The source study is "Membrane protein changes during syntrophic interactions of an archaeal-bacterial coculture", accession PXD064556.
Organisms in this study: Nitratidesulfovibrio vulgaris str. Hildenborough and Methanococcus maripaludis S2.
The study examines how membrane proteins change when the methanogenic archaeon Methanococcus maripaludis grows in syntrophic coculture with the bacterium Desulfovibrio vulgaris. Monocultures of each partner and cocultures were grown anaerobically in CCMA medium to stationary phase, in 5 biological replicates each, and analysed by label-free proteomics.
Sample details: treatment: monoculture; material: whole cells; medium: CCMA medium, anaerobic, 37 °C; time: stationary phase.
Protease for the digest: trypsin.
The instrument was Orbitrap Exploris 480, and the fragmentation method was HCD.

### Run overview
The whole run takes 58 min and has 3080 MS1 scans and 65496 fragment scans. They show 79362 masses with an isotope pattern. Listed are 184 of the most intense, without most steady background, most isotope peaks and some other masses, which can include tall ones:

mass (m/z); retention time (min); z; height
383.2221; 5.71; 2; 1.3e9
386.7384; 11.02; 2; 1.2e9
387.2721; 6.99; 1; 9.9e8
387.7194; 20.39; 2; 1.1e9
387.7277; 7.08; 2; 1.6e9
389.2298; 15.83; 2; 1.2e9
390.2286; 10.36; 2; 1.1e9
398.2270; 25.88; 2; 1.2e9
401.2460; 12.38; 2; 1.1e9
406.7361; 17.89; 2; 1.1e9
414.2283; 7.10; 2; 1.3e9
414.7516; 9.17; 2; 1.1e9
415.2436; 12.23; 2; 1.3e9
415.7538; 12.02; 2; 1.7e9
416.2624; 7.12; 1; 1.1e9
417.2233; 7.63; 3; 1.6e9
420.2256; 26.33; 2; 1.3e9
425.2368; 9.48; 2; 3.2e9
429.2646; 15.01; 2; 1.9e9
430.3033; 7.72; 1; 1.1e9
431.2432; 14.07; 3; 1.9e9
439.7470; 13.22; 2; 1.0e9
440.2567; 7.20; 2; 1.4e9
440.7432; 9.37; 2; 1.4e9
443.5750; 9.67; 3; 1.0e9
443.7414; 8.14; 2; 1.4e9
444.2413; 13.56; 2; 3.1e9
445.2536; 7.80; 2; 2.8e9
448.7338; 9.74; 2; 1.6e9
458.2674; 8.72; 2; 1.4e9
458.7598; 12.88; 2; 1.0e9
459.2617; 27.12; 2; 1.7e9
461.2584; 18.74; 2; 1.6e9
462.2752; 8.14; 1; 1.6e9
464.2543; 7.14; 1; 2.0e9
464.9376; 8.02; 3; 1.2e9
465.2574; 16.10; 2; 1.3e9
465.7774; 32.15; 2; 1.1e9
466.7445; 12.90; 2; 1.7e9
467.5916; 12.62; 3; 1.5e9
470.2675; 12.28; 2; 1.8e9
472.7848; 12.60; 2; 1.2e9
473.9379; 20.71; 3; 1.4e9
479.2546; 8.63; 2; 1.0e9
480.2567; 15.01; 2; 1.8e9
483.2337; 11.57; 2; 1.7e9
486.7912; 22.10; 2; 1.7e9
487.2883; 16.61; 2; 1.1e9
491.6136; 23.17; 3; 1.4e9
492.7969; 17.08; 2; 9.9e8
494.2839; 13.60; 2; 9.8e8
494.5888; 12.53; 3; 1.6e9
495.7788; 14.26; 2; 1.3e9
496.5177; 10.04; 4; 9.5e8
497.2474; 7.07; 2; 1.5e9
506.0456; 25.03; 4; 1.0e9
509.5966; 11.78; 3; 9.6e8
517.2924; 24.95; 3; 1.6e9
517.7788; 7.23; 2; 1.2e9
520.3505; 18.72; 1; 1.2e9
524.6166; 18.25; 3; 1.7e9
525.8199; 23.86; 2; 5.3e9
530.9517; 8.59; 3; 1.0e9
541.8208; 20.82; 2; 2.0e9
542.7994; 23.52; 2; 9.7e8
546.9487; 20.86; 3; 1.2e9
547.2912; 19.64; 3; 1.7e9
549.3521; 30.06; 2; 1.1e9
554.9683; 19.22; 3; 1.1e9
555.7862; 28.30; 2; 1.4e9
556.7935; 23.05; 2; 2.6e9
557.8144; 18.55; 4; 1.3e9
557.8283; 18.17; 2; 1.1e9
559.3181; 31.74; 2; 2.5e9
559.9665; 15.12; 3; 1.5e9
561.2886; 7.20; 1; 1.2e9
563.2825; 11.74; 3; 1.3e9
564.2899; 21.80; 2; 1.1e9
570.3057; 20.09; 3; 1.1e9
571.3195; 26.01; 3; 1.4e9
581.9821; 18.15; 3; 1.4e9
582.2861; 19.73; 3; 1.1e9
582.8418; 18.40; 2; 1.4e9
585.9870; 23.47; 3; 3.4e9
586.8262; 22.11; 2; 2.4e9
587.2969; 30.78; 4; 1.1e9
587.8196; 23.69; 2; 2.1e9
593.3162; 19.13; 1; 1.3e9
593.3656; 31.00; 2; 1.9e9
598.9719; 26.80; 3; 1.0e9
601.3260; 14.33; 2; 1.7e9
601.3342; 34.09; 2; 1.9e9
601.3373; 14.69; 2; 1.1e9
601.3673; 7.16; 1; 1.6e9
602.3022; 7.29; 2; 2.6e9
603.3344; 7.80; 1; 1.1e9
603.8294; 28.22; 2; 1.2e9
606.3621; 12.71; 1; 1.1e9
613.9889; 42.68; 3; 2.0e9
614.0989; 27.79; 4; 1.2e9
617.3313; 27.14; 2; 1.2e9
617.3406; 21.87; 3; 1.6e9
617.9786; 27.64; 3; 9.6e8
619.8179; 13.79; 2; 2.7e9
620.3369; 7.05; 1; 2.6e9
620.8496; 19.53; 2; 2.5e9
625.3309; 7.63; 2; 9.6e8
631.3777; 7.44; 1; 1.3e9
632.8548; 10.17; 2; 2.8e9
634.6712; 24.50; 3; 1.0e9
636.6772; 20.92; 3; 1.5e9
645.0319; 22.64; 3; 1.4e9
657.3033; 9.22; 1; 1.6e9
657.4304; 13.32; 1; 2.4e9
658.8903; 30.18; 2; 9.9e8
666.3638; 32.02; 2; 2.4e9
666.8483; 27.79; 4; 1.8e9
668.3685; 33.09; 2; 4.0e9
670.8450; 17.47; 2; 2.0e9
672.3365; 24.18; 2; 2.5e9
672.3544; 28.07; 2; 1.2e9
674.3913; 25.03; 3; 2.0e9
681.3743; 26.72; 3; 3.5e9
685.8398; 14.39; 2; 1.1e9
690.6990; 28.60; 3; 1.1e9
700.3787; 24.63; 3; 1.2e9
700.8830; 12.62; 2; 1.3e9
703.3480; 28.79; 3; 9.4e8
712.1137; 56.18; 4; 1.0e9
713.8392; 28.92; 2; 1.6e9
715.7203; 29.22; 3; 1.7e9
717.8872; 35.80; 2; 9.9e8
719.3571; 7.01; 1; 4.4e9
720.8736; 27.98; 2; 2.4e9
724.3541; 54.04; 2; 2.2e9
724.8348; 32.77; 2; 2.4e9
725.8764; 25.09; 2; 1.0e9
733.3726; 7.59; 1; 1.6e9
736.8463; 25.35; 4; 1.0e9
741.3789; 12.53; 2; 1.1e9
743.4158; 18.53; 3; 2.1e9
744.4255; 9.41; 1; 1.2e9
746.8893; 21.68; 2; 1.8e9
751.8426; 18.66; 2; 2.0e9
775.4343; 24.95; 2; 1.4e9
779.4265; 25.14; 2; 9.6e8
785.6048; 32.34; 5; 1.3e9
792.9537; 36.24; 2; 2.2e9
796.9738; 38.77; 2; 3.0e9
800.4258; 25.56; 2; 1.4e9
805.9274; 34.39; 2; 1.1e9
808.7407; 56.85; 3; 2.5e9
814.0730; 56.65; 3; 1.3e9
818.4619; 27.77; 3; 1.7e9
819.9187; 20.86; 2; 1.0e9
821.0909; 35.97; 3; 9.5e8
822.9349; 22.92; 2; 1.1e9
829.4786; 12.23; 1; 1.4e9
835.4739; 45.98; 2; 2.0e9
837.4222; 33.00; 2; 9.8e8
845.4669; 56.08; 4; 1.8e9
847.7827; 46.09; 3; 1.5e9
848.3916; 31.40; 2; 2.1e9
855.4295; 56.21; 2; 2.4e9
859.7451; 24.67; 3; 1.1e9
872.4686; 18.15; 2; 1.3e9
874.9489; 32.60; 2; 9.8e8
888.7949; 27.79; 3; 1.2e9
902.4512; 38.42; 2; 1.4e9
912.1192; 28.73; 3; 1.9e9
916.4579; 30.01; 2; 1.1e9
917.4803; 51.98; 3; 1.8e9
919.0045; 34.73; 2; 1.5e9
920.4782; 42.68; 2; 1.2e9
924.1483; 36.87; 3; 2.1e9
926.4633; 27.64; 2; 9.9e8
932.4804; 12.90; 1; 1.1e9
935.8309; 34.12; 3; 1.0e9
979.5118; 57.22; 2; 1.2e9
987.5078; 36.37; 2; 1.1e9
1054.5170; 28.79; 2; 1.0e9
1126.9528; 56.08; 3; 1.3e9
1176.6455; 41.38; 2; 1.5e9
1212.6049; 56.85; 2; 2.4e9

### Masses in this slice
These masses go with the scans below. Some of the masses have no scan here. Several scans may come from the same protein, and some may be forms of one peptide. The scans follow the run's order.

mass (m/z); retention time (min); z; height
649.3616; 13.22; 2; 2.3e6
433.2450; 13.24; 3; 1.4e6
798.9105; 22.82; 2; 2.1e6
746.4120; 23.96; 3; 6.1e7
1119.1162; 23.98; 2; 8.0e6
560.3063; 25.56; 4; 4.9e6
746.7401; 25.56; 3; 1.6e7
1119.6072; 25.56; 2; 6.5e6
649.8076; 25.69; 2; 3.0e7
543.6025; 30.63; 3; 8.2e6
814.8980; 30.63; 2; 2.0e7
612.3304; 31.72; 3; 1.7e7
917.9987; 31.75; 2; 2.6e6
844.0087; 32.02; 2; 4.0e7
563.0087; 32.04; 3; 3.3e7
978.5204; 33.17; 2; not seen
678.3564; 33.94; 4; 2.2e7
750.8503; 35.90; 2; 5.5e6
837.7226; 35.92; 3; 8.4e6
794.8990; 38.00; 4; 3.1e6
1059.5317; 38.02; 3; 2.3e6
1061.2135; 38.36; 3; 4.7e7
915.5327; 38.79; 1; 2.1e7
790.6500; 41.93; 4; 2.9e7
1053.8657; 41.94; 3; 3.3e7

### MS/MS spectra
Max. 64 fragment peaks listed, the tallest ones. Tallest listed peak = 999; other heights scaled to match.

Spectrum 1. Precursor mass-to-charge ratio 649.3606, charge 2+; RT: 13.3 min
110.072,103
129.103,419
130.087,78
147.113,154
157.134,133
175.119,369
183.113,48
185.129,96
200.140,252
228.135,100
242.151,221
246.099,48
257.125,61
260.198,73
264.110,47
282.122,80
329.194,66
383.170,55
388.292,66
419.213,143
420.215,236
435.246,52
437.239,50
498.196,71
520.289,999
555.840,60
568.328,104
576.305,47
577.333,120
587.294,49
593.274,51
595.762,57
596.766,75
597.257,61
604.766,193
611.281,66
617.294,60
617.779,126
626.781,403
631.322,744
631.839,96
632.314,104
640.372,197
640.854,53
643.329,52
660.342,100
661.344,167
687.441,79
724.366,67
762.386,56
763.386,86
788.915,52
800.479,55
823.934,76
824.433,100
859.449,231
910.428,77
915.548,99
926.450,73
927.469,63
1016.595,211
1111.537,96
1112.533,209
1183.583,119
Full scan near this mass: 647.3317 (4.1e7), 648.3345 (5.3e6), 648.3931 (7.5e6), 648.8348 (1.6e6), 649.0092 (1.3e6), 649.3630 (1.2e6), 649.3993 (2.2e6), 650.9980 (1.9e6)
Fragment annotation:
- immonium H, 110.072
- y1-H2O, 129.103
- y1-NH3, 130.087
- y1, 147.113
- y2, 260.198
- b3-H2O, 264.110
- b3, 282.122
- b4, 383.170
- y3, 388.292
- b5, 498.196
- y10-H2O^2, 568.328
- b11^2, 576.305
- y10^2, 577.333
- b6-H2O, 593.274
- b6, 611.281
- p-NH3^2, 640.854
- y6, 687.441
- b7, 724.366
- b9, 910.428
- y8, 915.548
- y9, 1016.595
Match: GSHTDIIADKIK
Reliability: near certain, 99%
Other candidates: none
Source protein: IMP cyclohydrolase (purO, Q6LXN9)

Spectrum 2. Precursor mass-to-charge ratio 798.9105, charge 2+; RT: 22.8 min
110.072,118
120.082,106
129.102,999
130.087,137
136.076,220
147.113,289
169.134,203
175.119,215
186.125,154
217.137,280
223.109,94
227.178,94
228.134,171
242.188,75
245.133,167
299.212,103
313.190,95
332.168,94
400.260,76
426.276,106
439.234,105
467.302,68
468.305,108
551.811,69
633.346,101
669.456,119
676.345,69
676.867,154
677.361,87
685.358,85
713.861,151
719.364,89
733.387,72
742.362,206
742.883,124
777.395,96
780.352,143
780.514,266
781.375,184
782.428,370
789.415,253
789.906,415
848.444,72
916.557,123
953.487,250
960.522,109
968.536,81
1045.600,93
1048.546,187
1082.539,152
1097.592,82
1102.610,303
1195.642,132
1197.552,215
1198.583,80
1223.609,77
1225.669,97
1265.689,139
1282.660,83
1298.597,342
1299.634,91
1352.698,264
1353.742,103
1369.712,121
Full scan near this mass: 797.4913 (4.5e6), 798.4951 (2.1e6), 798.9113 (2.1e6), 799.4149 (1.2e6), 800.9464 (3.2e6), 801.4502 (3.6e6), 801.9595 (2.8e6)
Fragment annotation:
- immonium F, 120.082
- immonium Y, 136.076
- y1, 175.119
- b3, 299.212
- b4, 400.260
- y3, 439.234
- y5, 685.358
- y12^2, 713.861
- y13^2, 742.362
- y6, 782.428
- p-H2O^2, 789.906
- y8, 953.487
- y9, 1082.539
- y10, 1197.552
- y11, 1298.597
Match: LGKTDEGNPFVTYR
Reliability: near certain, 99%
Other candidates: none
Source protein: IMP cyclohydrolase (purO, Q6LXN9)

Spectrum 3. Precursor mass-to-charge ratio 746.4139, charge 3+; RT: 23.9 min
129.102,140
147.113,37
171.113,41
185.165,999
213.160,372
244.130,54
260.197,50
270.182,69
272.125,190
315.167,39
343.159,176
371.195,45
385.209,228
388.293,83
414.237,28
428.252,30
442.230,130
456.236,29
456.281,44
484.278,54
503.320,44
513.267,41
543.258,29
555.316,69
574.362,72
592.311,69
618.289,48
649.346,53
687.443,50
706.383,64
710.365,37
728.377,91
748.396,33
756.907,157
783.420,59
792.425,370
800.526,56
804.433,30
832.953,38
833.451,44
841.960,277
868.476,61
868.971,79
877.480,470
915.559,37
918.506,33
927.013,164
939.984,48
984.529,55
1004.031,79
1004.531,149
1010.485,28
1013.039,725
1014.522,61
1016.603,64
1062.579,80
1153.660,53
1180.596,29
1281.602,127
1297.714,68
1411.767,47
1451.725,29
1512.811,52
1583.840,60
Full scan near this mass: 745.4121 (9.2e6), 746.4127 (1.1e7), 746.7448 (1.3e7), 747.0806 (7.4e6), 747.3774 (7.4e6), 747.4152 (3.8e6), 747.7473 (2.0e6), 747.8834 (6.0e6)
Relative to scan 1, the neutral mass is about 939.51 Da heavier. The peaks in common include that scan's y1, y2, y3, y6, y8 and y9.
Fragment annotation:
- y1-H2O, 129.102
- y1, 147.113
- int. VA, 171.113
- a2, 185.165
- b2, 213.160
- int. DK, 244.130
- y2, 260.197
- b3, 270.182
- int. VGD, 272.125
- int. ADK, 315.167
- int. VGDV, 371.195
- b4, 385.209
- y3, 388.293
- int. IADK, 428.252
- a5, 456.281
- b5, 484.278
- y4, 503.320
- b6, 555.316
- y5, 574.362
- y6, 687.443
- y13^2, 706.383
- y14-NH3^2, 748.396
- y14^2, 756.907
- y15-H2O^2, 783.420
- y15^2, 792.425
- y7, 800.526
- y16-H2O^2, 832.953
- y16-NH3^2, 833.451
- y16^2, 841.960
- y17-H2O^2, 868.476
- y17-NH3^2, 868.971
- y17^2, 877.480
- y8, 915.559
- y18-NH3^2, 918.506
- y18^2, 927.013
- y19^2, 984.529
- y20-H2O^2, 1004.031
- y20-NH3^2, 1004.531
- y20^2, 1013.039
- y9, 1016.603
- y21^2, 1062.579
- y10, 1153.660
- y12, 1297.714
- y13, 1411.767
- y14, 1512.811
- y15, 1583.840
Match: LVGDVAVATNGSHTDIIADKIK
Reliability: near certain, 99%
Other candidates: none
Source protein: IMP cyclohydrolase (purO, Q6LXN9)

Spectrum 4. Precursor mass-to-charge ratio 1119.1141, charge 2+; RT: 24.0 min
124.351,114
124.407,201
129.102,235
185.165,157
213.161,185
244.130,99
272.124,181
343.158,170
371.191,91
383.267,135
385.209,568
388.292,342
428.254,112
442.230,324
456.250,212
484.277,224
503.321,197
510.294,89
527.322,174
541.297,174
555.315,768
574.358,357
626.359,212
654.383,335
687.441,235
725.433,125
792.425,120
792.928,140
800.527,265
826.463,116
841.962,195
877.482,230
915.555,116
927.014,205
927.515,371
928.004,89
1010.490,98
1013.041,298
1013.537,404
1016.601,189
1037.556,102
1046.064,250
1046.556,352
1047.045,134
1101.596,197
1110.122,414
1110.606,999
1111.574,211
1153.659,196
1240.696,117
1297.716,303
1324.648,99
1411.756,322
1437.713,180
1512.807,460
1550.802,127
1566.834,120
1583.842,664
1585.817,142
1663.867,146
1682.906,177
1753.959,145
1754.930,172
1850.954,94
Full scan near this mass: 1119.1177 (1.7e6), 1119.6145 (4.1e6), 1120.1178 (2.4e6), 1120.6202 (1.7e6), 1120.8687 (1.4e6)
The same neutral mass as scan 3, at another charge and at about the same time. Recurring here: scan 3's y13, y14, y15, y15^2, y16^2, y17^2, y18^2 and y20^2.
Fragment annotation:
- y1-H2O, 129.102
- a2, 185.165
- b2, 213.161
- int. DK, 244.130
- int. VGD, 272.124
- int. VGDV, 371.191
- b4, 385.209
- y3, 388.292
- int. IADK, 428.254
- b5, 484.277
- y4, 503.321
- a6, 527.322
- b6, 555.315
- y5, 574.358
- b7, 654.383
- y6, 687.441
- y15^2, 792.425
- y15^2 iso1, 792.928
- y7, 800.527
- b9, 826.463
- y16^2, 841.962
- y17^2, 877.482
- y8, 915.555
- y18^2, 927.014
- y18^2 iso1, 927.515
- y20^2, 1013.041
- y20^2 iso1, 1013.537
- y9, 1016.601
- b21-NH3^2, 1037.556
- b21^2, 1046.064
- b21^2 iso1, 1046.556
- p-H2O^2, 1110.122
- p-NH3^2, 1110.606
- y10, 1153.659
- y11, 1240.696
- y12, 1297.716
- y13, 1411.756
- b15, 1437.713
- y14, 1512.807
- b16, 1550.802
- y15-NH3, 1566.834
- y15, 1583.842
- b17, 1663.867
- y16, 1682.906
- y17, 1753.959
Match: LVGDVAVATNGSHTDIIADKIK
Reliability: near certain, 99%
Other candidates: none
Source protein: IMP cyclohydrolase (purO, Q6LXN9)

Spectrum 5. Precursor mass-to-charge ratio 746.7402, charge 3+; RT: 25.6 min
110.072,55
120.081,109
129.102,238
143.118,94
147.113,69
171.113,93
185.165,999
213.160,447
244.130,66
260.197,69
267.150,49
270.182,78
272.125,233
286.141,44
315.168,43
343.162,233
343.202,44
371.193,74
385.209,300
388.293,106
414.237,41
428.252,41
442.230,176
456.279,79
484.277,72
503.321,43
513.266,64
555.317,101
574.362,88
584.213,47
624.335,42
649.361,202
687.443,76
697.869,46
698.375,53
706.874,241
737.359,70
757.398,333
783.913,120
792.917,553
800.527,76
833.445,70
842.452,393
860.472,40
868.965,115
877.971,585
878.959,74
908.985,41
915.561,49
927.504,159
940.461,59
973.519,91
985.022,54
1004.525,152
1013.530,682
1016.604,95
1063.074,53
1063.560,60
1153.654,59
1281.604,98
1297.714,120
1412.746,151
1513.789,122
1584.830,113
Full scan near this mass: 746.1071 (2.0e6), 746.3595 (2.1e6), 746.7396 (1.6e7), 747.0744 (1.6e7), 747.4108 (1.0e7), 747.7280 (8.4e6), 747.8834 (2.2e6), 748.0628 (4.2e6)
Relative to scan 3, this peptide measures about 0.98 Da heavier. Shared peaks include that scan's y4, y5, y6, y7, y8, y9, y10 and y12. Moved by the same mass, divided by the ion's charge: scan 3's y13 to 1412.746, y13^2 to 706.874, y14 to 1513.789, y14^2 to 757.398, y15 to 1584.830.
Fragment annotation:
- immonium H, 110.072
- y1-H2O, 129.102
- int. VA-CO, 143.118
- y1, 147.113
- int. VA, 171.113
- a2, 185.165
- b2, 213.160
- int. DK, 244.130
- y2, 260.197
- b3, 270.182
- int. VGD, 272.125
- int. DVA, 286.141
- int. ADK, 315.168
- int. GDVA, 343.162
- int. VGDV, 371.193
- b4, 385.209
- y3, 388.293
- int. IADK, 428.252
- b5, 484.277
- y4, 503.321
- b6, 555.317
- y5, 574.362
- y12^2, 649.361
- y6, 687.443
- y13-H2O^2, 697.869
- y13-H2O^2 iso1, 698.375
- y13^2, 706.874
- y14^2, 757.398
- y15-H2O^2, 783.913
- y15^2, 792.917
- y7, 800.527
- y16-H2O^2, 833.445
- y16^2, 842.452
- y17-H2O^2, 868.965
- y17^2, 877.971
- y8, 915.561
- y18^2, 927.504
- y19^2, 985.022
- y20-H2O^2, 1004.525
- y20^2, 1013.530
- y9, 1016.604
- y21^2, 1063.074
- y10, 1153.654
- y12, 1297.714
- y13, 1412.746
- y14, 1513.789
- y15, 1584.830
Match: LVGDVAVATN[+0.9840]GSHTDIIADKIK
Reliability: near certain, 99%
Other candidates: none
Source protein: IMP cyclohydrolase (purO, Q6LXN9)

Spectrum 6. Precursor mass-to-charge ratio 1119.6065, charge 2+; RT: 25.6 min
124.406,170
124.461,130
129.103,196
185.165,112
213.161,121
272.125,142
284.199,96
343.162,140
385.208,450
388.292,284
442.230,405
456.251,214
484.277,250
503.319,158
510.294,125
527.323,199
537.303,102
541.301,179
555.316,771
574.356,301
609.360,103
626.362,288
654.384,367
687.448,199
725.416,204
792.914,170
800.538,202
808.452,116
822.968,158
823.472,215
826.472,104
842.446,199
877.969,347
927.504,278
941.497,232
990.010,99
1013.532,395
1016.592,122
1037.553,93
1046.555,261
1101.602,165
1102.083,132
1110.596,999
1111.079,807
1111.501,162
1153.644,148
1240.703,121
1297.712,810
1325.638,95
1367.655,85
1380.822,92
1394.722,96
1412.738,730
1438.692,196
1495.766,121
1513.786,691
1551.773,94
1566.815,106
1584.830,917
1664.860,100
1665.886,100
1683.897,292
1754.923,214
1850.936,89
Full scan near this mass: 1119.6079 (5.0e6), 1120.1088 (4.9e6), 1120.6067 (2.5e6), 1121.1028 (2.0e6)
The same neutral mass as scan 5, in a different charge state and at about the same time. Recurring here: scan 5's y13, y14, y15, y15^2, y16^2, y17^2, y18^2 and y20^2.
Fragment annotation:
- y1-H2O, 129.103
- a2, 185.165
- b2, 213.161
- int. VGD, 272.125
- int. GDVA, 343.162
- b4, 385.208
- y3, 388.292
- b5, 484.277
- y4, 503.319
- a6, 527.323
- b6-H2O, 537.303
- b6, 555.316
- y5, 574.356
- b7, 654.384
- y6, 687.448
- b8, 725.416
- y15^2, 792.914
- y7, 800.538
- b9-H2O, 808.452
- b9, 826.472
- y16^2, 842.446
- y17^2, 877.969
- y18^2, 927.504
- b10, 941.497
- b20^2, 990.010
- y20^2, 1013.532
- y9, 1016.592
- b21-H2O^2, 1037.553
- b21^2, 1046.555
- p-H2O^2, 1110.596
- p-NH3^2, 1111.079
- y10, 1153.644
- y11, 1240.703
- y12, 1297.712
- y13-H2O, 1394.722
- y13, 1412.738
- b15, 1438.692
- y14-H2O, 1495.766
- y14, 1513.786
- b16, 1551.773
- y15-H2O, 1566.815
- y15, 1584.830
- b17, 1664.860
- y16-H2O, 1665.886
- y16, 1683.897
- y17, 1754.923
- b19, 1850.936
Match: LVGDVAVATN[+0.9840]GSHTDIIADKIK
Reliability: near certain, 99%
Other candidates: none
Source protein: IMP cyclohydrolase (purO, Q6LXN9)

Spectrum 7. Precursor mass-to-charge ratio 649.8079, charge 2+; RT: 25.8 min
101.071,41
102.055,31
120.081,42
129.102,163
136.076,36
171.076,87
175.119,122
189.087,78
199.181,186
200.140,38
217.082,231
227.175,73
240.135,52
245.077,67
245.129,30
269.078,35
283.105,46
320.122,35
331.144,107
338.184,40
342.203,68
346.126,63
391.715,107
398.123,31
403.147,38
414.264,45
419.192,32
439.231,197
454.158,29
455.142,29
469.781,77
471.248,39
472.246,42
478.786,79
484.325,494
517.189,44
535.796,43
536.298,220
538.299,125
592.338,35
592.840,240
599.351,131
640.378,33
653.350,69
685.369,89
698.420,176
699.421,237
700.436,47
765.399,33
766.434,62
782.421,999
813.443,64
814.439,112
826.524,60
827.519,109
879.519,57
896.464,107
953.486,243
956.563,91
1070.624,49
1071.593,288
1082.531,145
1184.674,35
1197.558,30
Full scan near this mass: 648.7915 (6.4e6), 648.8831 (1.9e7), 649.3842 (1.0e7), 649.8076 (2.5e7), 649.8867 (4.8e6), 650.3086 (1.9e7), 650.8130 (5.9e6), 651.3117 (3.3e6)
Against scan 2, the neutral mass is about 298.21 Da lighter. Shared peaks include that scan's y1, y3, y5, y6, y8, y9 and y10.
Fragment annotation:
- immonium E, 102.055
- immonium F, 120.081
- immonium Y, 136.076
- y1, 175.119
- a2, 189.087
- b2, 217.082
- int. DE, 245.077
- int. PF, 245.129
- y2, 338.184
- b3, 346.126
- y6^2, 391.715
- b4, 403.147
- y3, 439.231
- b5, 517.189
- y4, 538.299
- y5, 685.369
- y6-NH3, 765.399
- y6, 782.421
- y7, 896.464
- y8, 953.486
- y9, 1082.531
- y10, 1197.558
Match: TDEGNPFVTYR
Reliability: near certain, 99%
Other candidates: none
Source protein: IMP cyclohydrolase (purO, Q6LXN9)
Probably mixed in: GDFVLIGHNGIR/2 at m/z 649.36, with b3 320.122, b4 419.192, y6 653.350, y7 766.434, y8 879.519

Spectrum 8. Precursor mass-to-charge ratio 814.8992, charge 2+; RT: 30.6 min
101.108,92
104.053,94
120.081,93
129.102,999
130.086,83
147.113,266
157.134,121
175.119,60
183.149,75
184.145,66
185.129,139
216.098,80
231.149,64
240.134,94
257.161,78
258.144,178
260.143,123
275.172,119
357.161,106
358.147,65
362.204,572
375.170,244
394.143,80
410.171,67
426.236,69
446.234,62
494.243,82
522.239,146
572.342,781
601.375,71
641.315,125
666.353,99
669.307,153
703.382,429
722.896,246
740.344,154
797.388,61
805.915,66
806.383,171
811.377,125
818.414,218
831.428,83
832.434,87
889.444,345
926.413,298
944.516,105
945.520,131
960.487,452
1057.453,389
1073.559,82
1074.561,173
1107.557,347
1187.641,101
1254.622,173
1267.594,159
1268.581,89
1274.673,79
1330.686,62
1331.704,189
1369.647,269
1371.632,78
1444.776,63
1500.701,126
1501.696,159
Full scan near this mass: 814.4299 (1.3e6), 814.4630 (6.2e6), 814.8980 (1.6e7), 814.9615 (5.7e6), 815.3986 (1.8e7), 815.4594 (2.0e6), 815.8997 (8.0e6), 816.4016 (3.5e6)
Fragment annotation:
- a1, 101.108
- immonium M, 104.053
- immonium F, 120.081
- y1-H2O, 129.102
- y1-NH3, 130.086
- y1, 147.113
- int. SQ, 216.098
- y2-H2O, 257.161
- y2-NH3, 258.144
- b2, 260.143
- y2, 275.172
- b3-H2O, 357.161
- b3-NH3, 358.147
- y3, 362.204
- b3, 375.170
- int. MDF, 394.143
- int. DFF, 410.171
- int. PISQ, 426.236
- a4, 494.243
- b4, 522.239
- y5, 572.342
- a5, 641.315
- b5, 669.307
- y6, 703.382
- b6, 740.344
- p-NH3^2, 806.383
- b7, 811.377
- y7, 818.414
- y8, 889.444
- b8, 926.413
- y9, 960.487
- b9, 1057.453
- y10, 1107.557
- y11, 1254.622
- b11, 1267.594
- y12, 1369.647
- y13, 1500.701
- y13 iso1, 1501.696
Match: KMDFFAADMPISQK
Reliability: near certain, 99%
Other candidates: none
Source protein: DNA primase DnaG (dnaG, Q6LXR3)

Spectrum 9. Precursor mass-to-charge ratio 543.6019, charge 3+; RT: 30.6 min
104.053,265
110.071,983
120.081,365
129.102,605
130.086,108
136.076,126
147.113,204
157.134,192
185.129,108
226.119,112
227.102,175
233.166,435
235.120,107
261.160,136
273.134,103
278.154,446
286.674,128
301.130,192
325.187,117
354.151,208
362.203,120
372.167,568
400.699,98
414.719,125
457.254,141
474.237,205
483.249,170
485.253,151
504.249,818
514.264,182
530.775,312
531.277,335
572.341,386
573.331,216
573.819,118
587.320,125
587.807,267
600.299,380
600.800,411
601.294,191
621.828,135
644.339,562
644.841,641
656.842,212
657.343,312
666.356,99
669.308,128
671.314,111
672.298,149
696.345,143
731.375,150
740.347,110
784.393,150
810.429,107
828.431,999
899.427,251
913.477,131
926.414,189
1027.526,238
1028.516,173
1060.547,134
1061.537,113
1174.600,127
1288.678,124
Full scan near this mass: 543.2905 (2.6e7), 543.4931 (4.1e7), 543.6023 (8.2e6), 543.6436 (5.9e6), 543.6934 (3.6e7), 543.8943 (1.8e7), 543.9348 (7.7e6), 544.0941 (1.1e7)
The same neutral mass as scan 8, in a different charge state and at about the same time. Recurring here: scan 8's b5, b6, b8, y1, y3 and y5.
Fragment annotation:
- immonium M, 104.053
- immonium F, 120.081
- y1-H2O, 129.102
- y1-NH3, 130.086
- y1, 147.113
- y5^2, 286.674
- y3, 362.203
- y7-H2O^2, 400.699
- y5, 572.341
- b5, 669.308
- b6, 740.347
- b8, 926.414
Match: KMDFFAADMPISQK
Reliability: very likely, 90%
Other candidates: none
Source protein: DNA primase DnaG (dnaG, Q6LXR3)
Probably mixed in: IFKDLGRDDLNIIAYHPGAVPEMK/5 at m/z 543.29, with b2 261.160, y2 278.154, y4 504.249, y7 731.375, y8 828.431, b9 1060.547

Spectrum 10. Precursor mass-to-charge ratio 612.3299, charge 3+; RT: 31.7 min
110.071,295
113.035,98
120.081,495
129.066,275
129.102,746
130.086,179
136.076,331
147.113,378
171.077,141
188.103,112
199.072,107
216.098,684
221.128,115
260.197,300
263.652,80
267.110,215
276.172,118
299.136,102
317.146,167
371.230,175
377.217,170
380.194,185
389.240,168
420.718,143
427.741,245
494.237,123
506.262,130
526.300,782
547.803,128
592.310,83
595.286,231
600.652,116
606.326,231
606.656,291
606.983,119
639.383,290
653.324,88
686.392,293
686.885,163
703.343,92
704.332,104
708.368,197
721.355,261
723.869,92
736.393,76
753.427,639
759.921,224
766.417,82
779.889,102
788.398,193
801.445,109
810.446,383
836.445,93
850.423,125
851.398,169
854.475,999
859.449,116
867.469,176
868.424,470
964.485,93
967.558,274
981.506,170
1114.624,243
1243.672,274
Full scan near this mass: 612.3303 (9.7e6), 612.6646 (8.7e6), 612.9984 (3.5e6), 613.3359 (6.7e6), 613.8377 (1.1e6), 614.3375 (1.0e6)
Fragment annotation:
- immonium H, 110.071
- immonium F, 120.081
- y1-H2O, 129.102
- y1-NH3, 130.086
- y1, 147.113
- a2, 188.103
- b2-NH3, 199.072
- b2, 216.098
- y2, 260.197
- y4^2, 263.652
- int. HE, 267.110
- int. FK, 276.172
- b3-H2O, 299.136
- b3, 317.146
- y3-H2O, 371.230
- y6^2, 377.217
- int. IHE, 380.194
- y3, 389.240
- y7^2, 427.741
- int. NIHE, 494.237
- int. TFKE, 506.262
- y4, 526.300
- b5, 592.310
- p-H2O^3, 606.326
- p-NH3^3, 606.656
- y5, 639.383
- y11^2, 686.392
- b6-H2O, 703.343
- b6-NH3, 704.332
- b6, 721.355
- b12^2, 723.869
- y6-NH3, 736.393
- y6, 753.427
- y12^2, 759.921
- b13-NH3^2, 779.889
- b13^2, 788.398
- y13-H2O^2, 801.445
- y13^2, 810.446
- b7-NH3, 851.398
- y7, 854.475
- y14^2, 867.469
- b7, 868.424
- b8-NH3, 964.485
- y8, 967.558
- b8, 981.506
- y9, 1114.624
- y10, 1243.672
Match: TNTFKEFLTNIHEIK
Reliability: near certain, 99%
Other candidates: none
Source protein: DNA primase DnaG (dnaG, Q6LXR3)

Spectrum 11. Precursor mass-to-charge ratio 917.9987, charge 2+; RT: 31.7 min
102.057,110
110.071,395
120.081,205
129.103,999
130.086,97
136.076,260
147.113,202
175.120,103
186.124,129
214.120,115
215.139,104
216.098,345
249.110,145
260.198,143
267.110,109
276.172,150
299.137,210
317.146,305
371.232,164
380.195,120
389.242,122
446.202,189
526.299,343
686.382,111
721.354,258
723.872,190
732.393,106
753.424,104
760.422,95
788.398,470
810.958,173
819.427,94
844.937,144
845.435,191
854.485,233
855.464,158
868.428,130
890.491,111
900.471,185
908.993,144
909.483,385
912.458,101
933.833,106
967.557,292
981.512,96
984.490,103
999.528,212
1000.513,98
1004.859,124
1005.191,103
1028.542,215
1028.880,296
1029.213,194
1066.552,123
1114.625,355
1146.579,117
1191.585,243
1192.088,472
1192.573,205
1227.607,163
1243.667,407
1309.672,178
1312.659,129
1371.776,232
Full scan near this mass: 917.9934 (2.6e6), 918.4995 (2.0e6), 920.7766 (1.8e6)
Same neutral mass as scan 10, at another charge and at about the same time. The peaks in common include that scan's y3, y4, y6, y7, y8, y9, y10 and y11^2.
Fragment annotation:
- immonium H, 110.071
- immonium F, 120.081
- y1-H2O, 129.103
- y1-NH3, 130.086
- y1, 147.113
- int. LT, 215.139
- b2, 216.098
- y2, 260.198
- int. HE, 267.110
- int. FK, 276.172
- b3-H2O, 299.137
- b3, 317.146
- y3-H2O, 371.232
- int. IHE, 380.195
- y3, 389.242
- b4-H2O, 446.202
- y4, 526.299
- y11^2, 686.382
- b6, 721.354
- b12^2, 723.872
- y6, 753.424
- b13^2, 788.398
- b14^2, 844.937
- b14^2 iso1, 845.435
- y7, 854.485
- b7, 868.428
- p-H2O^2, 908.993
- p-NH3^2, 909.483
- y8, 967.557
- b8, 981.512
- y9, 1114.625
- y10, 1243.667
- b11, 1309.672
- y11, 1371.776
Match: TNTFKEFLTNIHEIK
Reliability: very likely, 90%
Other candidates: none
Source protein: DNA primase DnaG (dnaG, Q6LXR3)

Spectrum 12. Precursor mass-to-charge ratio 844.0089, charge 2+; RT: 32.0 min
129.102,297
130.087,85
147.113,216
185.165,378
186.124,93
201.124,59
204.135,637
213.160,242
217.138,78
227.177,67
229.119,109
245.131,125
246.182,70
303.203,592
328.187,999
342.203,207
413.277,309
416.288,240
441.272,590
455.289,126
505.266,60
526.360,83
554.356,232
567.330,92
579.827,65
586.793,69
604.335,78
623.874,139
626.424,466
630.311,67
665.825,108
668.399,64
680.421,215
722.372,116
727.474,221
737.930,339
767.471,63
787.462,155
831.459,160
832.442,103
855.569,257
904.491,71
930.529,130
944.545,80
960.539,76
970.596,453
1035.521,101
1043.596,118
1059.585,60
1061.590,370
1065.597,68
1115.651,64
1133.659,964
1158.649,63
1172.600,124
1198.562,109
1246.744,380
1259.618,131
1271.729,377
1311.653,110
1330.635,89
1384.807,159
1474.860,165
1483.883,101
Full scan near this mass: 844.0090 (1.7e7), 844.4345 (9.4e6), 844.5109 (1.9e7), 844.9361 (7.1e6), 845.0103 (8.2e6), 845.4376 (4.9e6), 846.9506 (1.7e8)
Fragment annotation:
- y1-H2O, 129.102
- y1-NH3, 130.087
- y1, 147.113
- a2, 185.165
- y2-H2O, 186.124
- int. DL-CO, 201.124
- y2, 204.135
- b2, 213.160
- int. LL, 227.177
- int. DL, 229.119
- y3, 303.203
- b3, 328.187
- int. DLL, 342.203
- a4, 413.277
- y4, 416.288
- b4, 441.272
- int. DLLY, 505.266
- a5, 526.360
- b5, 554.356
- y10^2, 567.330
- b10^2, 579.827
- y11^2, 623.874
- y6, 626.424
- y12^2, 680.421
- y7, 727.474
- y13^2, 737.930
- y14^2, 787.462
- b7, 832.442
- y8, 855.569
- b8, 960.539
- y9, 970.596
- b9, 1061.590
- y10-H2O, 1115.651
- y10, 1133.659
- b10, 1158.649
- y11, 1246.744
- b11, 1271.729
- b12, 1384.807
- y13, 1474.860
- b13, 1483.883
Match: IVDLLYDKTPIIVGK
Reliability: near certain, 99%
Other candidates: none
Source protein: DNA primase DnaG (dnaG, Q6LXR3)
Probably mixed in: IMIASHMDEIGLMVK/2 at m/z 844.43, with b2 245.131, y2 246.182, y9 1035.521, b11 1198.562, y11 1259.618, b12 1311.653

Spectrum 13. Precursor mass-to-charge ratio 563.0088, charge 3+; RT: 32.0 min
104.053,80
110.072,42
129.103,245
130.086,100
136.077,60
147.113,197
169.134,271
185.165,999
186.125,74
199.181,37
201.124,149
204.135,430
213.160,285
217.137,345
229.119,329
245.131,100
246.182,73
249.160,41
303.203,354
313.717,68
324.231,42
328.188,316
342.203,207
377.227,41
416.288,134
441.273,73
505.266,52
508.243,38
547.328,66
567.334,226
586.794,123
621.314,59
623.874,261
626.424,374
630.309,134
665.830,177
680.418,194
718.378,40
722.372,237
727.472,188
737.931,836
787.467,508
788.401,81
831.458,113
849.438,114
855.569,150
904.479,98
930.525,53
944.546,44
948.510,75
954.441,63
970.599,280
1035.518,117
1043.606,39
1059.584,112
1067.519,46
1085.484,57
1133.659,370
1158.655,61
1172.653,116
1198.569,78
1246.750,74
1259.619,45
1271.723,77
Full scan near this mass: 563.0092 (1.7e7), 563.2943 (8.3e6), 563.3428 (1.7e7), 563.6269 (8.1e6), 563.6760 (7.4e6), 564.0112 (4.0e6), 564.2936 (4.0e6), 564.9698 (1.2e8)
The same neutral mass as scan 12, at another charge and at about the same time. The peaks in common include that scan's y9, y10, y10^2, y11, y11^2, y12^2, y13^2 and y14^2.
Fragment annotation:
- y1-H2O, 129.103
- y1-NH3, 130.086
- immonium Y, 136.077
- y1, 147.113
- a2, 185.165
- y2-H2O, 186.125
- int. DL-CO, 201.124
- y2, 204.135
- b2, 213.160
- int. DL, 229.119
- y3, 303.203
- y6^2, 313.717
- int. PII, 324.231
- b3, 328.188
- int. DLL, 342.203
- y4, 416.288
- b4, 441.273
- int. DLLY, 505.266
- int. YDKT, 508.243
- y10^2, 567.334
- y11^2, 623.874
- y6, 626.424
- y12^2, 680.418
- y7, 727.472
- y13^2, 737.931
- y14^2, 787.467
- y8, 855.569
- y9, 970.599
- y10, 1133.659
- y11, 1246.750
- b11, 1271.723
Match: IVDLLYDKTPIIVGK
Reliability: near certain, 99%
Other candidates: none
Source protein: DNA primase DnaG (dnaG, Q6LXR3)
Probably mixed in: IMIASHMDEIGLMVK/3 at m/z 563.29, with b2 245.131, y2 246.182, y5 547.328, y8 904.479, y9 1035.518, b11 1198.569, y11 1259.619

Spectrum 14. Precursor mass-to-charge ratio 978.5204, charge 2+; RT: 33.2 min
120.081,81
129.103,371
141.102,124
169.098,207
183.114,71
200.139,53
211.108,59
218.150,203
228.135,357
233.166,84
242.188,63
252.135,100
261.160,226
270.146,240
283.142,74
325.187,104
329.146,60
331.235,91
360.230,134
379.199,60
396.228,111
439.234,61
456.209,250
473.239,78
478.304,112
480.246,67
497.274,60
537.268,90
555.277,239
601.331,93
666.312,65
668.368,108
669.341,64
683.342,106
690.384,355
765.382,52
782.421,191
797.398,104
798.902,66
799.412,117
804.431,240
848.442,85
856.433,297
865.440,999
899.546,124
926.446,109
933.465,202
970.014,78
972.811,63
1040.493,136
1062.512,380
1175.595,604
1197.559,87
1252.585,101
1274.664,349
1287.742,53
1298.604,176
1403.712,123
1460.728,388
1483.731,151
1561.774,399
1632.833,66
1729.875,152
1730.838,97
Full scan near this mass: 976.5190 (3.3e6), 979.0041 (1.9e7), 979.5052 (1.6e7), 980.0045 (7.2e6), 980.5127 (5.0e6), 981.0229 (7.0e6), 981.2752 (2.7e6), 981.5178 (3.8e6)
Against scan 2, this peptide measures about 359.22 Da heavier. Shared peaks include scan 2's y3, y6, y10 and y11.
Fragment annotation:
- immonium F, 120.081
- a2, 233.166
- b2, 261.160
- b3, 360.230
- y3, 439.234
- y6, 782.421
- y14^2, 798.902
- y15^2, 848.442
- p-NH3^2, 970.014
- y10, 1197.559
- y11, 1298.604
- y13, 1483.731
Match: FLVLGKTDEGNPFVTYR
Reliability: very likely, 90%
Other candidates: none
Source protein: IMP cyclohydrolase (purO, Q6LXN9)

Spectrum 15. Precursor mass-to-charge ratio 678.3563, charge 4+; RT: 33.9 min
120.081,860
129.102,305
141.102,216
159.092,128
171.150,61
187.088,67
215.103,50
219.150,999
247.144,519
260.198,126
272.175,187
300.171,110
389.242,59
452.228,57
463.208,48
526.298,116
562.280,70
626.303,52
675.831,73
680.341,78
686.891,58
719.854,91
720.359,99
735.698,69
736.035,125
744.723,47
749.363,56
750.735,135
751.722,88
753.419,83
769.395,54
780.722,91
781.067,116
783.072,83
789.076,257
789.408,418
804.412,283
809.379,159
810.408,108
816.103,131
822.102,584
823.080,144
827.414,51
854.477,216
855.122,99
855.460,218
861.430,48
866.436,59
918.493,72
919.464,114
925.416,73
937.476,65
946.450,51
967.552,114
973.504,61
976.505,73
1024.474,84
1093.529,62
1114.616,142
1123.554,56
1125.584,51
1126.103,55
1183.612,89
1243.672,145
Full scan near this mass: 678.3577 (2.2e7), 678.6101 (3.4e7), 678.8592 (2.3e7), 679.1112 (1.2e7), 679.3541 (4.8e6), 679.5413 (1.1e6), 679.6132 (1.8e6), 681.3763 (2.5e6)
Compared with scan 11, this peptide measures about 875.41 Da heavier. Shared peaks include scan 11's y2, y3, y4, y6, y7, y8, y9 and y10.
Fragment annotation:
- immonium F, 120.081
- y1-H2O, 129.102
- int. VD, 215.103
- a2, 219.150
- b2, 247.144
- y2, 260.198
- y3, 389.242
- y4, 526.298
- y19^3, 750.735
- y6, 753.419
- y20^3, 789.076
- y20^3 iso1, 789.408
- y21^3, 822.102
- y7, 854.477
- y22^3, 855.122
- y22^3 iso1, 855.460
- y8, 967.552
- y9, 1114.616
- y19^2, 1125.584
- y10, 1243.672
Match: FVVDGTEKTNTFKEFLTNIHEIK
Reliability: very likely, 90%
Other candidates: none
Source protein: DNA primase DnaG (dnaG, Q6LXR3)
Probably mixed in: LWASNSTIGKDVPFAWKEVEYGGR/4 at m/z 678.35, with b2 300.171, y4 452.228, y6 680.341, y7 809.379, y8 937.476, y9 1123.554

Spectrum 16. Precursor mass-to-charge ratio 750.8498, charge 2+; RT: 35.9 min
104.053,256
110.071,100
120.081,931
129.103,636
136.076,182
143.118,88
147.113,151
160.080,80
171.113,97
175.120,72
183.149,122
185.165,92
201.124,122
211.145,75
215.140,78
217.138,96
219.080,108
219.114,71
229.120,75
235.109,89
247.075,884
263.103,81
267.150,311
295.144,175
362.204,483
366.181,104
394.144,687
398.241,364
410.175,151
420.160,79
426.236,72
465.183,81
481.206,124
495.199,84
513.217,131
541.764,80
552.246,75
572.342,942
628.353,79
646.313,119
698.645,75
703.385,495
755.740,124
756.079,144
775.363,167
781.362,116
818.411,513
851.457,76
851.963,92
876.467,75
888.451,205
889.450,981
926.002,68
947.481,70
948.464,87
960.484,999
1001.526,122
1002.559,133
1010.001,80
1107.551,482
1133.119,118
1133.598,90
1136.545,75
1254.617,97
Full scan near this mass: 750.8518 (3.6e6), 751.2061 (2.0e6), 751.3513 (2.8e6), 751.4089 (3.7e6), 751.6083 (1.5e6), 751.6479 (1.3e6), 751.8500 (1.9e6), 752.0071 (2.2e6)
Compared with scan 8, this peptide measures about 128.10 Da lighter. Shared peaks include scan 8's y3, y5, y6, y7, y8, y9, y10 and y11. Shifted by that mass: scan 8's b3 to 247.075 (b2 here), b4 to 394.144 (b3 here).
Fragment annotation:
- immonium M, 104.053
- immonium F, 120.081
- y1-H2O, 129.103
- y1, 147.113
- int. PI-CO, 183.149
- int. IS, 201.124
- int. PI, 211.145
- a2, 219.080
- int. FA, 219.114
- int. DF-CO, 235.109
- b2, 247.075
- int. DF, 263.103
- int. FF-CO, 267.150
- int. FF, 295.144
- y3, 362.204
- int. FFA, 366.181
- b3, 394.144
- int. DFF, 410.175
- int. PISQ, 426.236
- int. DFFA, 481.206
- y5, 572.342
- y6, 703.385
- y7, 818.411
- y8, 889.450
- y9, 960.484
- y10, 1107.551
- y11, 1254.617
Match: MDFFAADMPISQK
Reliability: near certain, 99%
Other candidates: none
Source protein: DNA primase DnaG (dnaG, Q6LXR3)

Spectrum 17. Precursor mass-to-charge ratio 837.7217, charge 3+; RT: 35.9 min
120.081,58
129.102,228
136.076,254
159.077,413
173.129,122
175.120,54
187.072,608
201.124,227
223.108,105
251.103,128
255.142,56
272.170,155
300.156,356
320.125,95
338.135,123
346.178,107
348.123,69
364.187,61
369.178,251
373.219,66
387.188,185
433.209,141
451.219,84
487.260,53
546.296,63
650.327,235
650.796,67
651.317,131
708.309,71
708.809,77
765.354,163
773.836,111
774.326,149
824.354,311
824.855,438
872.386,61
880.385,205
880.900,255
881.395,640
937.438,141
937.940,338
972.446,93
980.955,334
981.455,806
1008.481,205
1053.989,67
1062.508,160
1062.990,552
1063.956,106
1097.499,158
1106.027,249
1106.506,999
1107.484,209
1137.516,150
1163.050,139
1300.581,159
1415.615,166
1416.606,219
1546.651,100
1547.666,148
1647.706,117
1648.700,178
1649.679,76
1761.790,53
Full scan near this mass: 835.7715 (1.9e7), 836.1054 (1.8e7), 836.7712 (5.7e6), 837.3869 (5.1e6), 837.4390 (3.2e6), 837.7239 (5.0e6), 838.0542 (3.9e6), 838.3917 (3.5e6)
Fragment annotation:
- immonium Y, 136.076
- a2, 159.077
- int. LS-CO, 173.129
- y1, 175.120
- b2, 187.072
- int. LS, 201.124
- int. SY-CO, 223.108
- int. SY, 251.103
- y2-NH3, 255.142
- y2, 272.170
- b3, 300.156
- int. SYS-H2O, 320.125
- int. SYS, 338.135
- int. LTM, 346.178
- int. TMD, 348.123
- int. LSY, 364.187
- b4-H2O, 369.178
- y3, 373.219
- b4, 387.188
- int. LSYS, 451.219
- y4, 487.260
- y5, 650.327
- y10^2, 650.796
- y11^2, 708.309
- y11^2 iso1, 708.809
- y6, 765.354
- y12^2, 773.836
- y13^2, 824.354
- y13^2 iso1, 824.855
- y14-NH3^2, 872.386
- y7, 880.385
- y14^2, 880.900
- y14^2 iso1, 881.395
- y15^2, 937.438
- y15^2 iso1, 937.940
- y16-NH3^2, 972.446
- y16^2, 980.955
- y16^2 iso1, 981.455
- y8, 1008.481
- y18-NH3^2, 1097.499
- y9, 1137.516
- y10, 1300.581
- y11, 1415.615
- y11 iso1, 1416.606
- y12, 1546.651
- y12 iso1, 1547.666
- y13, 1647.706
- y13 iso1, 1648.700
Match: DALSYSLLTMDYEKDDYNTPR at M+1
Reliability: near certain, 99%
Other candidates: none
Source protein: IMP cyclohydrolase (purO, Q6LXN9)

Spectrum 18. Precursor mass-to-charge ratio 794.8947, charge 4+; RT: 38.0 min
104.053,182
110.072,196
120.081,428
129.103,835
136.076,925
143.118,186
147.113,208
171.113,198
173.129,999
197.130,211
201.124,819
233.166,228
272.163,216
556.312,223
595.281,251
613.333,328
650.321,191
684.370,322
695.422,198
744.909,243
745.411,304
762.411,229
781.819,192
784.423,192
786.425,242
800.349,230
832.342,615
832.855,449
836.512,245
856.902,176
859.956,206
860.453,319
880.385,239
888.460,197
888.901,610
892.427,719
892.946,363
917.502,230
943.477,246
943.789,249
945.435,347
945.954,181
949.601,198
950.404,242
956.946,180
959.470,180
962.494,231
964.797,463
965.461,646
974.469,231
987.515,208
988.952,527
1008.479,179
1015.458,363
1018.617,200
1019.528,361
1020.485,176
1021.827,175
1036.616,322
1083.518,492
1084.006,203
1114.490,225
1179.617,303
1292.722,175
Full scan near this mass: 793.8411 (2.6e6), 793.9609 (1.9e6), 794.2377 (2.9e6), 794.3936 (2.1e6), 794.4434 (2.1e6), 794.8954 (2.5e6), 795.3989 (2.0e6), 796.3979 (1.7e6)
Fragment annotation:
- immonium M, 104.053
- immonium Y, 136.076
- a2, 143.118
- b2, 171.113
- int. ALS, 272.163
- y5, 650.321
- y12^2, 781.819
- y13-CH4SO^2, 800.349
- y13^2, 832.342
- b8, 836.512
- y7, 880.385
- y14^2, 888.901
- y15^2, 945.435
- b9, 949.601
- y16-CH4SO^2, 956.946
- y24^3, 964.797
- y16^2, 988.952
- y8, 1008.479
- b10-H2O, 1018.617
- b10, 1036.616
Match: LGLPIRDALSYSLLTM[+15.9949]DYEKDDYNTPR at M+1
Reliability: near certain, 99%
Other candidates: none
Source protein: IMP cyclohydrolase (purO, Q6LXN9)

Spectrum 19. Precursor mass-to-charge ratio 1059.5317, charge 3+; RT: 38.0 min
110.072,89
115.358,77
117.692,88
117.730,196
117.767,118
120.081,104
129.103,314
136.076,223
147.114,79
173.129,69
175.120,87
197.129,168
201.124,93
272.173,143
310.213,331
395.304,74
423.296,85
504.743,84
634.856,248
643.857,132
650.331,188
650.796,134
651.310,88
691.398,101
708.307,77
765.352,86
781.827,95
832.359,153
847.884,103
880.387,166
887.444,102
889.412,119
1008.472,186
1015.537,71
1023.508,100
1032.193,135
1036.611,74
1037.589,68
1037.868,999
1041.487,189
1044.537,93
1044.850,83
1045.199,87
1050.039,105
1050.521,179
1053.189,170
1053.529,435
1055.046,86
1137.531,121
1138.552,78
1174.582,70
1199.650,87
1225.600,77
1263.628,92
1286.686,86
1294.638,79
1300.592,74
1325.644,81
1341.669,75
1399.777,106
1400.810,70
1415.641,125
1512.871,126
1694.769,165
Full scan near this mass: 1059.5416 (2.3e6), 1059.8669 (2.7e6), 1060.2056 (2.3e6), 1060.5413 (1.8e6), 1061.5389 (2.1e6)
Fragment annotation:
- immonium Y, 136.076
- y1, 175.120
- y2, 272.173
- y8^2, 504.743
- b12-H2O^2, 634.856
- b12^2, 643.857
- y5, 650.331
- y10^2, 650.796
- b13-H2O^2, 691.398
- y11^2, 708.307
- y6, 765.352
- y12^2, 781.827
- y13^2, 832.359
- y7, 880.387
- y8, 1008.472
- b10, 1036.611
- p-CH4SO^3, 1037.868
- p-H2O^3, 1053.189
- p-NH3^3, 1053.529
- y9, 1137.531
- b22^2, 1263.628
- b12, 1286.686
- y10, 1300.592
- b13, 1399.777
- b14, 1512.871
Match: LGLPIRDALSYSLLTM[+15.9949]DYEKDDYNTPR at M+1
Reliability: near certain, 99%
Other candidates: none
Source protein: IMP cyclohydrolase (purO, Q6LXN9)

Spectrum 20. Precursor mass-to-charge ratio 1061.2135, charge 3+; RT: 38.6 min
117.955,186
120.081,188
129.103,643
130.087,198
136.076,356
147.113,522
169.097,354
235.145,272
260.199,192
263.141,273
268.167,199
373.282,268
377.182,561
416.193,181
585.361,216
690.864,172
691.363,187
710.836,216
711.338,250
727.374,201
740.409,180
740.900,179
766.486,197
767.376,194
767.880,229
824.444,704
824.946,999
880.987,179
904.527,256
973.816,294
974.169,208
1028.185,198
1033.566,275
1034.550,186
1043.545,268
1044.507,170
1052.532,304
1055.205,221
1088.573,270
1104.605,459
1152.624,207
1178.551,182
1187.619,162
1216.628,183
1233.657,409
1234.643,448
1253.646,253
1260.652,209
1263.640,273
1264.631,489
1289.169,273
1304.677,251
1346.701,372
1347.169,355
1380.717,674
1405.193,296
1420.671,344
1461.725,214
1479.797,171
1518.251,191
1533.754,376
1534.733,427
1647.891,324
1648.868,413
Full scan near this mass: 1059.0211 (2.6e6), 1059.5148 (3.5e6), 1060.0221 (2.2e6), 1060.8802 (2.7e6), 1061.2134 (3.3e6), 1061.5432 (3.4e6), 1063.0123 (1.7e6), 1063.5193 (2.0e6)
Fragment annotation: no ion series assigned
Match: none found
Several fragments fit a peptide of similar m/z: VYNLDGSEKGDIELPAVFEAEYRPDLIK/3 at m/z 1060.88, with y1 147.113, y2 260.199, b2 263.141, y3 373.282, b3 377.182, y5 585.361, y7 904.527, y8 1033.566, y9 1104.605, y11 1380.717

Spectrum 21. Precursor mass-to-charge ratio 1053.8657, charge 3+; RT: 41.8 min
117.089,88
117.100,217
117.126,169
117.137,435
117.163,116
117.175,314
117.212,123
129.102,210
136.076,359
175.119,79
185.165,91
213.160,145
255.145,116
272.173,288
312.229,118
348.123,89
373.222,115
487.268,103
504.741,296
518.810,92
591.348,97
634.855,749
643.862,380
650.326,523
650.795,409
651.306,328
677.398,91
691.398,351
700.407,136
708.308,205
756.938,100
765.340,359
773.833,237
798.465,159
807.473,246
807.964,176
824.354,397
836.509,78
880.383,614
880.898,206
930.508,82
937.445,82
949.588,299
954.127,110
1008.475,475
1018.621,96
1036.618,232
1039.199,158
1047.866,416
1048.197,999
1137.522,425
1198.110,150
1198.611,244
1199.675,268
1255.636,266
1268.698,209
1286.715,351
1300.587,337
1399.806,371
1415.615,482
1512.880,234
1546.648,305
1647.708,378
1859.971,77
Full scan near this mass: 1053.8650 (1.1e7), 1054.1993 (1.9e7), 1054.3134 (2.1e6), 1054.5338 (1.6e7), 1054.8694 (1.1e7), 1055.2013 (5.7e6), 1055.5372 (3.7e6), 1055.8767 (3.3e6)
Fragment annotation:
- immonium Y, 136.076
- y1, 175.119
- y2-NH3, 255.145
- y2, 272.173
- int. TMD, 348.123
- y3, 373.222
- y4, 487.268
- y8^2, 504.741
- b10^2, 518.810
- b11-H2O^2, 591.348
- b12-H2O^2, 634.855
- b12^2, 643.862
- y5, 650.326
- y10^2, 650.795
- b13-H2O^2, 691.398
- b13^2, 700.407
- y11^2, 708.308
- b14^2, 756.938
- y12^2, 773.833
- b15-H2O^2, 798.465
- b15^2, 807.473
- y13^2, 824.354
- b8, 836.509
- y7, 880.383
- y14^2, 880.898
- b17^2, 930.508
- y15^2, 937.445
- b9, 949.588
- y8, 1008.475
- b10-H2O, 1018.621
- b10, 1036.618
- p-H2O^3, 1047.866
- p-NH3^3, 1048.197
- y9, 1137.522
- b21^2, 1198.110
- b21^2 iso1, 1198.611
- b11, 1199.675
- b22^2, 1255.636
- b12-H2O, 1268.698
- b12, 1286.715
- y10, 1300.587
- b13, 1399.806
- y11, 1415.615
- b14, 1512.880
- y12, 1546.648
- y13, 1647.708
- b17, 1859.971
Match: LGLPIRDALSYSLLTMDYEKDDYNTPR
Reliability: near certain, 99%
Other candidates: none
Source protein: IMP cyclohydrolase (purO, Q6LXN9)

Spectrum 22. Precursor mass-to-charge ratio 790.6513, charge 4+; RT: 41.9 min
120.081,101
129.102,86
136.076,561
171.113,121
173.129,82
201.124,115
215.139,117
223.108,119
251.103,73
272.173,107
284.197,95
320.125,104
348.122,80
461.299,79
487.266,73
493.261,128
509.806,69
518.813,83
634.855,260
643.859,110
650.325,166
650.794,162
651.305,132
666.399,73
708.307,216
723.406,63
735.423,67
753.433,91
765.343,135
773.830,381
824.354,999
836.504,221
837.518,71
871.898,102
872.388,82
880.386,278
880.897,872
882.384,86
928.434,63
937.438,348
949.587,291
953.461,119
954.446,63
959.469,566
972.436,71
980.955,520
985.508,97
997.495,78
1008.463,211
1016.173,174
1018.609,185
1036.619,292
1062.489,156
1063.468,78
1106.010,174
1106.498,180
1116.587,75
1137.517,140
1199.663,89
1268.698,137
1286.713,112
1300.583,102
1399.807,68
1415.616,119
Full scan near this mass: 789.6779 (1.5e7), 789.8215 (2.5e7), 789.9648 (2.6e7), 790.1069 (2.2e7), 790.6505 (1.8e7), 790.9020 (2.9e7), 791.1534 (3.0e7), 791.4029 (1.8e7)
The same neutral mass as scan 21, in a different charge state and at about the same time. The peaks in common include scan 21's y10, y10^2, y11, y11^2, y12^2, y13^2, y14^2 and y15^2.
Fragment annotation:
- immonium Y, 136.076
- b2, 171.113
- int. LS-CO, 173.129
- int. LS, 201.124
- int. LT, 215.139
- int. SY-CO, 223.108
- int. SY, 251.103
- y2, 272.173
- b3, 284.197
- int. TMD, 348.122
- y4, 487.266
- b10-H2O^2, 509.806
- b10^2, 518.813
- b12-H2O^2, 634.855
- b12^2, 643.859
- y5, 650.325
- y10^2, 650.794
- int. PIRDAL, 666.399
- y11^2, 708.307
- y6, 765.343
- y12^2, 773.830
- y13^2, 824.354
- b8, 836.504
- y14-H2O^2, 871.898
- y14-NH3^2, 872.388
- y7, 880.386
- y14^2, 880.897
- y15-H2O^2, 928.434
- y15^2, 937.438
- b9, 949.587
- y24^3, 959.469
- y16-NH3^2, 972.436
- y16^2, 980.955
- y8, 1008.463
- y26^3, 1016.173
- b10-H2O, 1018.609
- b10, 1036.619
- y17^2, 1062.489
- y18^2, 1106.010
- y9, 1137.517
- b11, 1199.663
- b12-H2O, 1268.698
- b12, 1286.713
- y10, 1300.583
- b13, 1399.807
- y11, 1415.616
Match: LGLPIRDALSYSLLTMDYEKDDYNTPR
Reliability: near certain, 99%
Other candidates: none
Source protein: IMP cyclohydrolase (purO, Q6LXN9)

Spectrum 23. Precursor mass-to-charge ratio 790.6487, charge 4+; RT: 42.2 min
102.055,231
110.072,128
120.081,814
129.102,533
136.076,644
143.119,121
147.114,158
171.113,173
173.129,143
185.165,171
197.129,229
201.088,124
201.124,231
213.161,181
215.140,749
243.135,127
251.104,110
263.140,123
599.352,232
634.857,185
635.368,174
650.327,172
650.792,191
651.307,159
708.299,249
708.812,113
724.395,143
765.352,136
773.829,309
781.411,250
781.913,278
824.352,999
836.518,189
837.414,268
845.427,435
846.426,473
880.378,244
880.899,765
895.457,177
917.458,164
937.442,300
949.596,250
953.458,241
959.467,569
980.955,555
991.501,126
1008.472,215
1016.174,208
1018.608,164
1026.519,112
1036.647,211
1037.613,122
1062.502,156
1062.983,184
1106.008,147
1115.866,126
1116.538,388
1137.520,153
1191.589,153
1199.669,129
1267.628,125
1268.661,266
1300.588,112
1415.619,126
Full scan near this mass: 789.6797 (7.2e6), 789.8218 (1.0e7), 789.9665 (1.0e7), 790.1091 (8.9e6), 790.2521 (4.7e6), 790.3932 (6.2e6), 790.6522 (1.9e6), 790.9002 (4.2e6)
The same neutral mass as scan 21, at another charge and at about the same time. Recurring here: scan 21's y10, y10^2, y11, y11^2, y12^2, y13^2, y14^2 and y15^2.
Fragment annotation:
- immonium E, 102.055
- immonium Y, 136.076
- a2, 143.119
- b2, 171.113
- int. LS-CO, 173.129
- int. LT-H2O, 197.129
- int. LS, 201.124
- int. LT, 215.140
- int. SY, 251.104
- b12-H2O^2, 634.857
- y5, 650.327
- y10^2, 650.792
- y11^2, 708.299
- y6, 765.352
- y12^2, 773.829
- y13^2, 824.352
- b22^3, 837.414
- y7, 880.378
- y14^2, 880.899
- y15^2, 937.442
- b9, 949.596
- y24^3, 959.467
- y16^2, 980.955
- y8, 1008.472
- y26^3, 1016.174
- b10-H2O, 1018.608
- y17^2, 1062.502
- y18^2, 1106.008
- y9, 1137.520
- b11, 1199.669
- y10, 1300.588
- y11, 1415.619
Match: LGLPIRDALSYSLLTMDYEKDDYNTPR
Reliability: near certain, 99%
Other candidates: none
Source protein: IMP cyclohydrolase (purO, Q6LXN9)

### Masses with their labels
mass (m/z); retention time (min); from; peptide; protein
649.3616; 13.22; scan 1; GSHTDIIADKIK; purO
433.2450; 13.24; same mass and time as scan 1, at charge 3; GSHTDIIADKIK; purO
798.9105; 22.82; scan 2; LGKTDEGNPFVTYR; purO
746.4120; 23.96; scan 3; LVGDVAVATNGSHTDIIADKIK; purO
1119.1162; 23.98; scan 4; LVGDVAVATNGSHTDIIADKIK; purO
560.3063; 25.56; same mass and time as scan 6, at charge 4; LVGDVAVATN[+0.9840]GSHTDIIADKIK; purO
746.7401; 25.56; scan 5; LVGDVAVATN[+0.9840]GSHTDIIADKIK; purO
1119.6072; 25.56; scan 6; LVGDVAVATN[+0.9840]GSHTDIIADKIK; purO
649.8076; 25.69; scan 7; TDEGNPFVTYR; purO
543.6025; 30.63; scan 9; KMDFFAADMPISQK; dnaG
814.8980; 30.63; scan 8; KMDFFAADMPISQK; dnaG
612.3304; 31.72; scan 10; TNTFKEFLTNIHEIK; dnaG
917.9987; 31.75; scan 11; TNTFKEFLTNIHEIK; dnaG
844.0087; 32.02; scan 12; IVDLLYDKTPIIVGK; dnaG
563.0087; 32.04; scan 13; IVDLLYDKTPIIVGK; dnaG
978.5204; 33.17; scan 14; FLVLGKTDEGNPFVTYR; purO
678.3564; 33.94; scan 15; FVVDGTEKTNTFKEFLTNIHEIK; dnaG
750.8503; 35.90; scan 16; MDFFAADMPISQK; dnaG
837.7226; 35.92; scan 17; DALSYSLLTMDYEKDDYNTPR at M+1; purO
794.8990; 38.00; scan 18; LGLPIRDALSYSLLTM[+15.9949]DYEKDDYNTPR at M+1; purO
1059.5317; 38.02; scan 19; LGLPIRDALSYSLLTM[+15.9949]DYEKDDYNTPR at M+1; purO
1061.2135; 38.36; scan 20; unlabelled; -
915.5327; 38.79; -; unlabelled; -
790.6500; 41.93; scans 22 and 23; LGLPIRDALSYSLLTMDYEKDDYNTPR; purO
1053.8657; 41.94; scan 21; LGLPIRDALSYSLLTMDYEKDDYNTPR; purO

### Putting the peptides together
- Scans 1, 2, 3, 4, 5, 6, 7, 14, 17, 18, 19, 21, 22 and 23: 7 peptides of IMP cyclohydrolase (purO, Q6LXN9). These scans cover residues 6-22 and 64-112 of its 201 residues.
- Scans 8, 9, 10, 11, 12, 13, 15 and 16: 5 peptides of DNA primase DnaG (dnaG, Q6LXR3). These scans cover residues 364-415 of its 436 residues.